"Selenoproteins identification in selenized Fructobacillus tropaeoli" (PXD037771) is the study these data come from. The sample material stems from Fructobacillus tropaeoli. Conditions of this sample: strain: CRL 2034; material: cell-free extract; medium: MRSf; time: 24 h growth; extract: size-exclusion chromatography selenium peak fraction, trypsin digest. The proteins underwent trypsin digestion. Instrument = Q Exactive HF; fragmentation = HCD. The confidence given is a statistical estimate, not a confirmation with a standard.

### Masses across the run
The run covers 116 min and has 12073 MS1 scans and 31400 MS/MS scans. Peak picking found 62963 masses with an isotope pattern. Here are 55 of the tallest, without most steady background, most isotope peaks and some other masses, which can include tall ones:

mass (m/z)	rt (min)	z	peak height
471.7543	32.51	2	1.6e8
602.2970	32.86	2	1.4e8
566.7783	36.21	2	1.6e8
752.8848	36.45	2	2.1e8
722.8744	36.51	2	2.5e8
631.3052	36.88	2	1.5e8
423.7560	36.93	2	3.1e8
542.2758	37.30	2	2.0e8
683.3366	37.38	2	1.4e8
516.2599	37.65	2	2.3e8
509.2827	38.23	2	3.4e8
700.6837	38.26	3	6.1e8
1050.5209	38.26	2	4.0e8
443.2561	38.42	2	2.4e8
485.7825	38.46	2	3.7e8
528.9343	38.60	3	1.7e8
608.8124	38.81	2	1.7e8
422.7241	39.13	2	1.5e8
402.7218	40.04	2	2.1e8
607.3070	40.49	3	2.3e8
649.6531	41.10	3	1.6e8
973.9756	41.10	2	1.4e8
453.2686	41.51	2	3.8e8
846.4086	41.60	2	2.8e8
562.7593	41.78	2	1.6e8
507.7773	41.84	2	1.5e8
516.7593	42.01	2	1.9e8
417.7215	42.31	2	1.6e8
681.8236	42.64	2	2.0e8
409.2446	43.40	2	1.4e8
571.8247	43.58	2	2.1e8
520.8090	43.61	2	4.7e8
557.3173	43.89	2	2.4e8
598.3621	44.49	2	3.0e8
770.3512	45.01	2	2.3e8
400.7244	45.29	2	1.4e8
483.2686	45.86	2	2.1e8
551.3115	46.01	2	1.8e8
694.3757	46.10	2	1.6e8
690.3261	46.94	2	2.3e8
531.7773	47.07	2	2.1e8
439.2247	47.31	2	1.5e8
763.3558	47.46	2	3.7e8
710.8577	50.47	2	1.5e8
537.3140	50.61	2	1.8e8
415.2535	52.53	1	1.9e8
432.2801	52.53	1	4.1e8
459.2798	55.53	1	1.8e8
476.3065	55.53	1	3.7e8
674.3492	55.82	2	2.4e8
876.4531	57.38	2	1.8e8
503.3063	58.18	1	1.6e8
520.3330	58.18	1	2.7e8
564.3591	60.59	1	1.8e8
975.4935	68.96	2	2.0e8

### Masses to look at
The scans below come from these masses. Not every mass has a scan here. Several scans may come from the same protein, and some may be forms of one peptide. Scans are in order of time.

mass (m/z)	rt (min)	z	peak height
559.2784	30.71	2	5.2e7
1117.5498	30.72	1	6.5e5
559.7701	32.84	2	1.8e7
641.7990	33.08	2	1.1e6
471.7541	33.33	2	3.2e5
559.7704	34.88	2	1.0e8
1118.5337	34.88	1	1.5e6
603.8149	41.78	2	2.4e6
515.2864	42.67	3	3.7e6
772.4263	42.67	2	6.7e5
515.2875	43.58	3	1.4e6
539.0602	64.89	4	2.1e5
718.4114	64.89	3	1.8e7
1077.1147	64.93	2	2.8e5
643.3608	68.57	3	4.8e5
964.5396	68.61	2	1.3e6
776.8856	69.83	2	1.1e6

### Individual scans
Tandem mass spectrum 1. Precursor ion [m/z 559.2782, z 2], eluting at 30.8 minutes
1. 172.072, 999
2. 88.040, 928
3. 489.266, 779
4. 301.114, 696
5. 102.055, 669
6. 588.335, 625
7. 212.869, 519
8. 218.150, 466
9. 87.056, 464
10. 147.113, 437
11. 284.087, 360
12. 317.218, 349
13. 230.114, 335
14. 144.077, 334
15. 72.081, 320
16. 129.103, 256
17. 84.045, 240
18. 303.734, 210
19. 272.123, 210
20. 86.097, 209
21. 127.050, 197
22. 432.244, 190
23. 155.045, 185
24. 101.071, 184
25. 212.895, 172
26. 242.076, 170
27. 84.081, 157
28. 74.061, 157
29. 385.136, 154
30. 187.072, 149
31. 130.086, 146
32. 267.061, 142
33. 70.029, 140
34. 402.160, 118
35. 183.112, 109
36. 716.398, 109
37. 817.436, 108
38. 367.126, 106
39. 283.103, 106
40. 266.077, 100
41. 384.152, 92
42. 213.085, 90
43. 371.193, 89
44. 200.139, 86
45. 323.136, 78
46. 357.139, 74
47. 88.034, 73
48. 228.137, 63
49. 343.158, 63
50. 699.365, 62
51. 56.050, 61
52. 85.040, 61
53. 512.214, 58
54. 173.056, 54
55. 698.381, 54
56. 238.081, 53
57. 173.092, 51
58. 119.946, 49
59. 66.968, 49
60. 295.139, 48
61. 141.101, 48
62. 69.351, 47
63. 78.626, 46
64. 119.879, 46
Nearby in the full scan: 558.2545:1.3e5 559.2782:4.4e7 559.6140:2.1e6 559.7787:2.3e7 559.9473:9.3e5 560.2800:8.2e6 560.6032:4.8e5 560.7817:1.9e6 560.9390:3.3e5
Annotated peaks: 72.081 is imm. V | 74.061 is imm. T | 84.045 is imm. E-H2O | 84.081 is imm. K-NH3 | 87.056 is a1 | 88.040 is imm. D | 101.071 is imm. Q | 102.055 is imm. E | 129.103 is y1-H2O | 130.086 is y1-NH3 | 144.077 is a2 | 147.113 is y1 | 155.045 is b2-NH3 | 172.072 is b2 | 173.056 is int(GD) | 187.072 is int(GE) | 200.139 is y2-H2O | 218.150 is y2 | 230.114 is int(TQ) | 272.123 is int(VGD) | 283.103 is b3-H2O | 284.087 is b3-NH3 | 301.114 is b3 | 317.218 is y3 | 343.158 is int(GDVA) | 371.193 is int(VGDV) | 384.152 is b4-H2O | 385.136 is b4-NH3 | 402.160 is b4 | 432.244 is y4 | 489.266 is y5 | 512.214 is b5-H2O | 588.335 is y6 | 698.381 is y7-H2O | 699.365 is y7-NH3 | 716.398 is y7 | 817.436 is y8
Matches:
1. NGETQVGDVAK [0.99]

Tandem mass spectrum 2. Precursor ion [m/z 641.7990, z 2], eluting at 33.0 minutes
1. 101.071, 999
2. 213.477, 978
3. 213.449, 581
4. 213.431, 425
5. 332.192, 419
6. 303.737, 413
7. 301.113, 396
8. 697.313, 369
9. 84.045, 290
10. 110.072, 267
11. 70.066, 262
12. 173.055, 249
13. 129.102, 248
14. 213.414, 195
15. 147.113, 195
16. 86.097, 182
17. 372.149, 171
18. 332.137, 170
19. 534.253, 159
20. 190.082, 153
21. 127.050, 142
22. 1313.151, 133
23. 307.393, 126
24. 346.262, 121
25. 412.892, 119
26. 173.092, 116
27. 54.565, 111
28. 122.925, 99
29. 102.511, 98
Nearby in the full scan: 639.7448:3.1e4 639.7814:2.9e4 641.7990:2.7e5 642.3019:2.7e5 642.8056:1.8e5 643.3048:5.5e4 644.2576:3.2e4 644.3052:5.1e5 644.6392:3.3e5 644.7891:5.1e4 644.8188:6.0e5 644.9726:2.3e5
Annotated peaks: 84.045 is imm. Q-NH3 | 86.097 is imm. L/I | 101.071 is imm. Q | 129.102 is y1-H2O | 147.113 is y1 | 173.055 is b2 | 301.113 is b3 | 332.192 is y3 | 372.149 is b4 | 534.253 is y5 | 697.313 is y6
Matches:
1. GDQATIYSDGQK [0.99]

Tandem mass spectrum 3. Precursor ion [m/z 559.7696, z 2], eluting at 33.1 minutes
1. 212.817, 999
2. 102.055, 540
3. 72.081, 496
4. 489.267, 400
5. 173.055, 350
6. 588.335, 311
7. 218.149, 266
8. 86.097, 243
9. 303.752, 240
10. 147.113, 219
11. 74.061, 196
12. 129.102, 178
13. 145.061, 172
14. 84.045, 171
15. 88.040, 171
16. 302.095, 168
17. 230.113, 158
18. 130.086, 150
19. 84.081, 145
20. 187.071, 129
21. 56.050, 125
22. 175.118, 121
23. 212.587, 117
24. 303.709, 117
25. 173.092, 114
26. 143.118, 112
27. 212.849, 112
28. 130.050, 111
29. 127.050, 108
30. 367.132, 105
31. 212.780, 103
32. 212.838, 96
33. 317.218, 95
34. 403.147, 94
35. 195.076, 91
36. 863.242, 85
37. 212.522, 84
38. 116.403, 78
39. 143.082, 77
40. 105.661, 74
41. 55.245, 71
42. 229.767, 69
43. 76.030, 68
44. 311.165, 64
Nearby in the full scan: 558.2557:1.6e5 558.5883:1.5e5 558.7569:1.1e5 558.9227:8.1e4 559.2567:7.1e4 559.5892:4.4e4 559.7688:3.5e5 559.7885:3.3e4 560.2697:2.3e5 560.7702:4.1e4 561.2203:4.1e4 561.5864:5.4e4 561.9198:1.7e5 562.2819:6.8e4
Against scan 1, this peptide measures about 0.98 Da heavier. Recurring here: scan 1's y1, y2, y3, y5 and y6. Shifted by that mass: that scan's b2 to 173.055, b3 to 302.095, b4 to 403.147.
Annotated peaks: 72.081 is imm. V | 74.061 is imm. T | 84.045 is imm. E-H2O | 84.081 is imm. K-NH3 | 88.040 is a1 | 102.055 is imm. E | 129.102 is y1-H2O | 130.086 is y1-NH3 | 145.061 is a2 | 147.113 is y1 | 173.055 is b2 | 218.149 is y2 | 302.095 is b3 | 317.218 is y3 | 403.147 is b4 | 489.267 is y5 | 588.335 is y6
Matches:
1. N(+0.98)GETQVGDVAK [0.98]

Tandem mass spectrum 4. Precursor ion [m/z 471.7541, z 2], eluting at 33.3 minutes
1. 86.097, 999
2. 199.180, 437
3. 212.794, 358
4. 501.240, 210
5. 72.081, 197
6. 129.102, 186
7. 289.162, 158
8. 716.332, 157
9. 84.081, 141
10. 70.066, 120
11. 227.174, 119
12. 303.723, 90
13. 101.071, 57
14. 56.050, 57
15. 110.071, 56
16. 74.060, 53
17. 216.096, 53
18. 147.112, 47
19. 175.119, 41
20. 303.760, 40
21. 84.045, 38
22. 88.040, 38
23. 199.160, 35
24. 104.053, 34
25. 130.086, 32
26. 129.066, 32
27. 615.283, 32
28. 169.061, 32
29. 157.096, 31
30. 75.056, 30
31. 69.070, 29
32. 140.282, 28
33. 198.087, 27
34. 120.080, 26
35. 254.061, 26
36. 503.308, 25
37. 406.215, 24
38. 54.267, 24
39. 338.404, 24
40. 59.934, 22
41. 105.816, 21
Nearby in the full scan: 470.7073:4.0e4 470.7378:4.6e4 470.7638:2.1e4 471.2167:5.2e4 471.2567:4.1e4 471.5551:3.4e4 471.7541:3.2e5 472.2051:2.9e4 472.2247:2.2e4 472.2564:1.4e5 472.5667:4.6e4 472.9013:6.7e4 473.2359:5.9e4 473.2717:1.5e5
Annotated peaks: 70.066 is imm. P | 74.060 is imm. T | 86.097 is imm. L/I | 88.040 is imm. D | 175.119 is y1 | 198.087 is int(TN-H2O) | 199.180 is a2 | 216.096 is int(TN) | 227.174 is b2 | 289.162 is y3 | 501.240 is y5 | 615.283 is y6 | 716.332 is y7
Matches:
1. IITNPDGGR [0.98]

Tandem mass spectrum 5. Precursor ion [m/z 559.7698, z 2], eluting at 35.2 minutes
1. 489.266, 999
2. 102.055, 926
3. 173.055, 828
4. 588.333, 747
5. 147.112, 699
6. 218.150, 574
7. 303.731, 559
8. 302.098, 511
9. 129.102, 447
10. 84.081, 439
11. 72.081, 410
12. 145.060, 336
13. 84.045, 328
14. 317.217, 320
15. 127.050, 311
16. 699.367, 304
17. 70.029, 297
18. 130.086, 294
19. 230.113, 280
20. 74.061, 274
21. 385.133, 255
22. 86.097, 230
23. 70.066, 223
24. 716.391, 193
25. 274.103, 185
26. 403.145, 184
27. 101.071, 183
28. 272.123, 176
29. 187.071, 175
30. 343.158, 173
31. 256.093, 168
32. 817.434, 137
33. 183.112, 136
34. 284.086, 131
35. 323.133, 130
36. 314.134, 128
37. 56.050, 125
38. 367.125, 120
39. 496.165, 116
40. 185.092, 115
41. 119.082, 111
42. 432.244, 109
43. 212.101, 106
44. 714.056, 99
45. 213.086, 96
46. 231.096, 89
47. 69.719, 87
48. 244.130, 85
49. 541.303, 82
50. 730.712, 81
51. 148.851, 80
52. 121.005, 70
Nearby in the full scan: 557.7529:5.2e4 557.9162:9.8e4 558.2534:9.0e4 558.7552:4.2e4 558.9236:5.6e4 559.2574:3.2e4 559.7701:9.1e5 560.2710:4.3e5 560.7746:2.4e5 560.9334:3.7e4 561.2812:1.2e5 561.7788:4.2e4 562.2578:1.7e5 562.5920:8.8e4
The same precursor as scan 3, but 2 min later. The peaks in common include scan 3's b2, b3, b4, y1, y2, y3, y5 and y6.
Annotated peaks: 72.081 is imm. V | 74.061 is imm. T | 84.045 is imm. E-H2O | 84.081 is imm. K-NH3 | 101.071 is imm. Q | 102.055 is imm. E | 129.102 is y1-H2O | 130.086 is y1-NH3 | 145.060 is a2 | 147.112 is y1 | 173.055 is b2 | 187.071 is int(GE) | 212.101 is int(TQ-H2O) | 213.086 is int(ET-H2O) | 218.150 is y2 | 230.113 is int(TQ) | 231.096 is int(ET) | 272.123 is int(VGD) | 274.103 is a3 | 284.086 is b3-H2O | 302.098 is b3 | 317.217 is y3 | 343.158 is int(GDVA) | 385.133 is b4-H2O | 403.145 is b4 | 432.244 is y4 | 489.266 is y5 | 588.333 is y6 | 699.367 is y7-NH3 | 716.391 is y7 | 817.434 is y8
Matches:
1. N(+0.98)GETQVGDVAK [0.99]

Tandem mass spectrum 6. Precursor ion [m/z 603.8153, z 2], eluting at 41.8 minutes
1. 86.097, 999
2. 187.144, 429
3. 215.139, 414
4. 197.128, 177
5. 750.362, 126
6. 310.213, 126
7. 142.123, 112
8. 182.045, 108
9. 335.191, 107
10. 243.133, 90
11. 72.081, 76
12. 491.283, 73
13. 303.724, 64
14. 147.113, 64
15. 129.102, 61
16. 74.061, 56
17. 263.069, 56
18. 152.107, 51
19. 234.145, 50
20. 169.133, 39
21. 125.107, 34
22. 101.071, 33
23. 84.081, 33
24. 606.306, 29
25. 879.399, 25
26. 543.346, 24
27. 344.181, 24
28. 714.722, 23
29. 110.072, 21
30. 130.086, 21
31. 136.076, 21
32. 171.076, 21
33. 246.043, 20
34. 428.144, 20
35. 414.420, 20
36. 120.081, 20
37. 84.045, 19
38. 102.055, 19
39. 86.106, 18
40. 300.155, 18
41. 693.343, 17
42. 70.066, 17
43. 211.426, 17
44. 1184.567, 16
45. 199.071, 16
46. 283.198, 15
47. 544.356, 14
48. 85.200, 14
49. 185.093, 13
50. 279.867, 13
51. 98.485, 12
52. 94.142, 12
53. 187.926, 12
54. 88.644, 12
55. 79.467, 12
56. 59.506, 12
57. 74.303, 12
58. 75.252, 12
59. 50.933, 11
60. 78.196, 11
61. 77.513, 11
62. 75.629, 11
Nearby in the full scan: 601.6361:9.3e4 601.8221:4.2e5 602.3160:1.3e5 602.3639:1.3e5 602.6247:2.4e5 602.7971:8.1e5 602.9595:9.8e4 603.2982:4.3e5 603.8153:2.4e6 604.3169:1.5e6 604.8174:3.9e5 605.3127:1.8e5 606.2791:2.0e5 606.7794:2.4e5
Annotated peaks: 72.081 is imm. V | 74.061 is imm. T | 84.045 is imm. E-H2O | 84.081 is imm. K-NH3 | 86.097 is imm. L/I | 102.055 is imm. E | 129.102 is y1-H2O | 130.086 is y1-NH3 | 147.113 is y1 | 187.144 is a2 | 197.128 is b2-H2O | 215.139 is b2 | 234.145 is y2 | 243.133 is int(LE) | 300.155 is int(LEG) | 310.213 is b3-H2O | 335.191 is y3 | 344.181 is int(TLE) | 491.283 is y5 | 606.306 is y6 | 693.343 is y7 | 750.362 is y8 | 879.399 is y9
Matches:
1. LTLEGSDGVTSK [0.99]

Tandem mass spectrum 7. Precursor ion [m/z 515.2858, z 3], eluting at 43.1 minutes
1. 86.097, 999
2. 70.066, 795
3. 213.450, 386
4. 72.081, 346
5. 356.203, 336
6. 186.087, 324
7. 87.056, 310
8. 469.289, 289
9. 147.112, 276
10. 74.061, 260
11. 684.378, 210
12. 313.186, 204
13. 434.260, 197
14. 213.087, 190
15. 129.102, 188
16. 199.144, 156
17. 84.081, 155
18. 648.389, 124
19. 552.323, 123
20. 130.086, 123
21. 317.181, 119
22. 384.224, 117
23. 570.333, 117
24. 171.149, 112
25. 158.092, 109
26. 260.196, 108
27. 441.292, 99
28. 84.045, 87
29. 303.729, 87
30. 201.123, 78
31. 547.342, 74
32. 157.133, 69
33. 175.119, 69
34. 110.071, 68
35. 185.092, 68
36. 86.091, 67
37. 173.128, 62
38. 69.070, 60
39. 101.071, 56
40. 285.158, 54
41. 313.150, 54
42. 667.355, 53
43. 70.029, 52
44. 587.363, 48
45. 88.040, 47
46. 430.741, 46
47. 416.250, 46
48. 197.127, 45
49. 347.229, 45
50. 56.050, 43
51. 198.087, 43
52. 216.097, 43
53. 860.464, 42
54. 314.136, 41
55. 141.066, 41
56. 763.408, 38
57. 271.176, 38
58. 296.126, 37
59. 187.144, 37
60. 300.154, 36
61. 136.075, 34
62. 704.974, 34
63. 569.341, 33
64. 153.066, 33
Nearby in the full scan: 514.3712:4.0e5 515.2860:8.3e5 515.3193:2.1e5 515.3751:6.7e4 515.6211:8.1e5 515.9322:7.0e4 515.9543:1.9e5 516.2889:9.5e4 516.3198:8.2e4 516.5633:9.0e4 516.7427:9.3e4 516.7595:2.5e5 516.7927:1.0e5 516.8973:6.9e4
Annotated peaks: 70.066 is imm. P | 74.061 is y1++ | 84.045 is imm. Q-NH3 | 84.081 is imm. K-NH3 | 86.097 is imm. L/I | 87.056 is imm. N | 88.040 is imm. D | 101.071 is imm. Q | 129.102 is y1-H2O | 130.086 is y1-NH3 | 147.112 is y1 | 173.128 is int(IS-CO) | 185.092 is int(PD-CO) | 198.087 is int(TN-H2O) | 201.123 is int(IS) | 213.087 is int(PD) | 216.097 is int(TN) | 260.196 is y2 | 296.126 is int(PDT-H2O) | 313.150 is int(TNP) | 313.186 is int(QAI) | 314.136 is int(PDT) | 347.229 is y3 | 356.203 is b3 | 416.250 is y4-H2O | 430.741 is y8++ | 434.260 is y4 | 441.292 is a4 | 469.289 is b4 | 547.342 is y5 | 552.323 is b5-H2O | 570.333 is b5 | 648.389 is y6 | 667.355 is b6-NH3 | 684.378 is b6 | 763.408 is y7 | 860.464 is y8
Matches:
1. RQAITNPDTISSIK [0.99]

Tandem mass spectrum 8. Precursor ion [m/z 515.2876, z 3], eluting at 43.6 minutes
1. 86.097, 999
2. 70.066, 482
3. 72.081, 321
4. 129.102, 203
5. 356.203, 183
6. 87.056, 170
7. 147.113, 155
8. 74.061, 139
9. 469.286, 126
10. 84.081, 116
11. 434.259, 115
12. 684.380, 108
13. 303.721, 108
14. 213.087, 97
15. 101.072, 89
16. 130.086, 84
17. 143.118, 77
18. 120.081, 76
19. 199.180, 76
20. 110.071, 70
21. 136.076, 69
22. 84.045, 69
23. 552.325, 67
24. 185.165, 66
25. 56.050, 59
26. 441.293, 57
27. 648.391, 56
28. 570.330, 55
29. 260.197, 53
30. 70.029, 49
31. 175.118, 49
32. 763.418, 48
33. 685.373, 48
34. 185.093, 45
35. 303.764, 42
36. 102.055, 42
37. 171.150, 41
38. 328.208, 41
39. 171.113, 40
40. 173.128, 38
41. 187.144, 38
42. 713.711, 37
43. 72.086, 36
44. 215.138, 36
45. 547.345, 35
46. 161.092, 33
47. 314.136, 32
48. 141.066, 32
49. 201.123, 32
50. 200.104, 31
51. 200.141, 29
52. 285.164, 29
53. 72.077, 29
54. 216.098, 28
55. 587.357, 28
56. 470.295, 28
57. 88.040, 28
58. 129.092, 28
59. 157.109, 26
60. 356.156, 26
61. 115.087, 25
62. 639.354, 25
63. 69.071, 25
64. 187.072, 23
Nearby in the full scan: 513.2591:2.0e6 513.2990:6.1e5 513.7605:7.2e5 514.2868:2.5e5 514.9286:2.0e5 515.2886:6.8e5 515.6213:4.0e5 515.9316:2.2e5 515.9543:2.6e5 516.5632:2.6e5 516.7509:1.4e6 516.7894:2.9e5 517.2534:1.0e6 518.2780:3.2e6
The same precursor as scan 7 and at about the same time. Recurring here: that scan's b6, y1, y1++, y2, y4, y5, y6 and y7.
Annotated peaks: 70.066 is imm. P | 74.061 is y1++ | 84.045 is imm. Q-NH3 | 84.081 is imm. K-NH3 | 86.097 is imm. L/I | 87.056 is imm. N | 88.040 is imm. D | 101.072 is imm. Q | 129.102 is y1-H2O | 130.086 is y1-NH3 | 147.113 is y1 | 173.128 is int(IS-CO) | 185.093 is int(PD-CO) | 187.144 is int(IT-CO) | 200.104 is int(QA) | 201.123 is int(IS) | 213.087 is int(PD) | 215.138 is int(IT) | 216.098 is int(TN) | 260.197 is y2 | 285.164 is b2 | 314.136 is int(PDT) | 328.208 is a3 | 356.203 is b3 | 434.259 is y4 | 441.293 is a4 | 469.286 is b4 | 547.345 is y5 | 552.325 is b5-H2O | 570.330 is b5 | 648.391 is y6 | 684.380 is b6 | 685.373 is y13-H2O++ | 763.418 is y7
Matches:
1. RQAITNPDTISSIK [0.99]

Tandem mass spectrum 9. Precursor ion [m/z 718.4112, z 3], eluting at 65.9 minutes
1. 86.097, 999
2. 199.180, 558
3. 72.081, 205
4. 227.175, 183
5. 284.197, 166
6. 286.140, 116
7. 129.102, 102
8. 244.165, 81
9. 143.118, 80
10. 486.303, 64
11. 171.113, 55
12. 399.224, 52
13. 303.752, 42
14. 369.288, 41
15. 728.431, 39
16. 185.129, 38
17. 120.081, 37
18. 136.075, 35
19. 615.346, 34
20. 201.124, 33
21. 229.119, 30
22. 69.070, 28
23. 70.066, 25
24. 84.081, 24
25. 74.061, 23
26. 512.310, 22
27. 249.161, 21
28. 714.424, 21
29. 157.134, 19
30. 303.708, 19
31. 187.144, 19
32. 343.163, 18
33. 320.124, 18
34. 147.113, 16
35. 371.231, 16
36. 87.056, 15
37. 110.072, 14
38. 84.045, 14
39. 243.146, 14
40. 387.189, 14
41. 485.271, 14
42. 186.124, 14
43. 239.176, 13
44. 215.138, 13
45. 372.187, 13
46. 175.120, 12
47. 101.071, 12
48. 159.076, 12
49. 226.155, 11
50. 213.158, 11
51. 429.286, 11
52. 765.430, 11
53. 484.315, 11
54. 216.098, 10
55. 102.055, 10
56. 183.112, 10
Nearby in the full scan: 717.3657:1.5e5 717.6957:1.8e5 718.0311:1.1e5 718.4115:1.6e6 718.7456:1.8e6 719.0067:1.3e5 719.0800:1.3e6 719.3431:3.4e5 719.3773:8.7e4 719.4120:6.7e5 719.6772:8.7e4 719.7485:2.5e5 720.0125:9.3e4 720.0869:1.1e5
Annotated peaks: 70.066 is imm. P | 72.081 is imm. V | 74.061 is y1++ | 84.045 is imm. E-H2O | 84.081 is imm. K-NH3 | 86.097 is imm. L/I | 87.056 is imm. N | 102.055 is imm. E | 129.102 is y1-H2O | 143.118 is int(IG-CO) | 147.113 is y1 | 159.076 is int(GT) | 171.113 is int(IG) | 186.124 is int(GK) | 199.180 is a2 | 201.124 is int(ID-CO) | 213.158 is int(VL) | 216.098 is int(TN) | 226.155 is y2-H2O | 227.175 is b2 | 229.119 is int(ID) | 243.146 is int(GGK) | 244.165 is y2 | 284.197 is b3 | 286.140 is int(GID) | 372.187 is int(NSAV) | 387.189 is int(DLGT) | 399.224 is int(IGID) | 429.286 is y4 | 484.315 is a5 | 486.303 is y5 | 512.310 is b5 | 615.346 is y6 | 728.431 is y7
Matches:
1. IIGIDLGTTNSAVAVLEGGKPK [0.90]

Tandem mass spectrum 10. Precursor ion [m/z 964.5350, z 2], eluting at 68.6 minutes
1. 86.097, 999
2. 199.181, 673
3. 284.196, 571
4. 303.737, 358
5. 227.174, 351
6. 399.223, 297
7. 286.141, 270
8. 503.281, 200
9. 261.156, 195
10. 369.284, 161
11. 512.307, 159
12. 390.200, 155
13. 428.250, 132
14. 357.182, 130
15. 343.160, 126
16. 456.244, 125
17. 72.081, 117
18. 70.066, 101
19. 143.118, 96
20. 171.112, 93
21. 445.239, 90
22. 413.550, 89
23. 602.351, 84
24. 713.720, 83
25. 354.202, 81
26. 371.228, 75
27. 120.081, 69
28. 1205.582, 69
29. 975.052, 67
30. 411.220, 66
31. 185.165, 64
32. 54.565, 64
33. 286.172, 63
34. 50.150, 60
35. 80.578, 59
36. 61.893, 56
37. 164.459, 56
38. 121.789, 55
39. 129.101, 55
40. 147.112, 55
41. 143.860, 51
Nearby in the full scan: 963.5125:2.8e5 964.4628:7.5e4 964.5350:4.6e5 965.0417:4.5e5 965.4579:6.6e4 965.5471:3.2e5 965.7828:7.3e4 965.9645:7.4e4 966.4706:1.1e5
Against scan 9, this peptide measures about 225.16 Da lighter. Recurring here: that scan's b2, b3, b5 and y1. Moved by the same mass: scan 9's y6 to 390.200 (y4 here), y7 to 503.281 (y5 here).
Annotated peaks: 72.081 is imm. V | 86.097 is imm. L/I | 129.101 is y1-H2O | 143.118 is int(IG-CO) | 147.112 is y1 | 171.112 is int(IG) | 199.181 is a2 | 227.174 is b2 | 261.156 is y3 | 284.196 is b3 | 286.141 is int(GID) | 390.200 is y4 | 399.223 is int(IGID) | 503.281 is y5 | 512.307 is b5 | 602.351 is y6
Matches:
1. IIGIDLGTTNSAVAVLEGGK [0.90]

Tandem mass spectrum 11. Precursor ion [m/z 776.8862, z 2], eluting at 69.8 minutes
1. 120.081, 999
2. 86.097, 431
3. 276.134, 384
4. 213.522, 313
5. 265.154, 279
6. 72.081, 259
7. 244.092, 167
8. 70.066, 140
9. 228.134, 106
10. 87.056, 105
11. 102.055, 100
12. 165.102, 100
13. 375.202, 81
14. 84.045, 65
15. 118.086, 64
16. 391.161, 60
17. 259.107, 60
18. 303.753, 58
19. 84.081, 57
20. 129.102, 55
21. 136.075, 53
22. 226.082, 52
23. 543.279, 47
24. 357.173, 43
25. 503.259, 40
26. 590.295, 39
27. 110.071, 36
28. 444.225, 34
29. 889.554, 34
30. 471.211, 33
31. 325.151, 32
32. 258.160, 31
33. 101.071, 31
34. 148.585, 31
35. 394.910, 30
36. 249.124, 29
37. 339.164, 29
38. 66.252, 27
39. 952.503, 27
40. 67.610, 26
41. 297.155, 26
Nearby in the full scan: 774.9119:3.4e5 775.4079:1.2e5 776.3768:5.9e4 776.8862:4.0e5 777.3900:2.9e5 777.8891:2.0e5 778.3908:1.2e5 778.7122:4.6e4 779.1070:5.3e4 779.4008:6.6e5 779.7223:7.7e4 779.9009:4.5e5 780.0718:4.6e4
Annotated peaks: 72.081 is imm. V | 84.045 is imm. E-H2O | 86.097 is imm. L/I | 87.056 is imm. N | 101.071 is imm. Q | 102.055 is imm. E | 118.086 is y1 | 120.081 is imm. F | 226.082 is int(EN-H2O) | 228.134 is int(QV) | 244.092 is int(EN) | 259.107 is b2-NH3 | 265.154 is y2 | 276.134 is b2 | 339.164 is int(ENL-H2O) | 357.173 is int(ENL) | 375.202 is b3 | 391.161 is int(NEF) | 503.259 is b4 | 590.295 is b5
Matches:
1. FQVQSVENLNEFV [0.99]

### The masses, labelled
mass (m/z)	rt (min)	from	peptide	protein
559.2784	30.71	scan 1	NGETQVGDVAK	dnaK
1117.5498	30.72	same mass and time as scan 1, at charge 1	NGETQVGDVAK	dnaK
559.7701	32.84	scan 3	N(+0.98)GETQVGDVAK	dnaK
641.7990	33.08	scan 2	GDQATIYSDGQK	Uncharacterized protein (A0ABM9MRM8)
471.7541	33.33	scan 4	IITNPDGGR	dnaK
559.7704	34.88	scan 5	N(+0.98)GETQVGDVAK	dnaK
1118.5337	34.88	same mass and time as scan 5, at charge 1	N(+0.98)GETQVGDVAK	dnaK
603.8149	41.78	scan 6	LTLEGSDGVTSK	Uncharacterized protein (A0ABM9MRM8)
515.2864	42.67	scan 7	RQAITNPDTISSIK	dnaK
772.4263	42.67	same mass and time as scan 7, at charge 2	RQAITNPDTISSIK	dnaK
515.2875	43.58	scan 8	RQAITNPDTISSIK	dnaK
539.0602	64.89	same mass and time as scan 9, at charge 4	IIGIDLGTTNSAVAVLEGGKPK	dnaK
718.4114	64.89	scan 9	IIGIDLGTTNSAVAVLEGGKPK	dnaK
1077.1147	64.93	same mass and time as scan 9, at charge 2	IIGIDLGTTNSAVAVLEGGKPK	dnaK
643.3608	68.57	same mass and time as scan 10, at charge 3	IIGIDLGTTNSAVAVLEGGK	dnaK
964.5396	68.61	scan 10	IIGIDLGTTNSAVAVLEGGK	dnaK
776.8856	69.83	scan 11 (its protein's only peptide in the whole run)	FQVQSVENLNEFV	UPF0053 family (TlyC) (A0A3F3GZ85) (rests on one peptide)

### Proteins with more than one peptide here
- Scans 1, 3, 4, 5, 7, 8, 9 and 10: 5 peptides of Chaperone protein DnaK (dnaK, A0ABN9YJH5). These scans cover residues 4-34 and 44-68 of its 615 residues.
- Scans 2 and 6: 2 peptides of Uncharacterized protein (R53137_KAKDMLNK_00540, A0ABM9MRM8). These scans cover residues 58-69 and 82-93 of its 116 residues.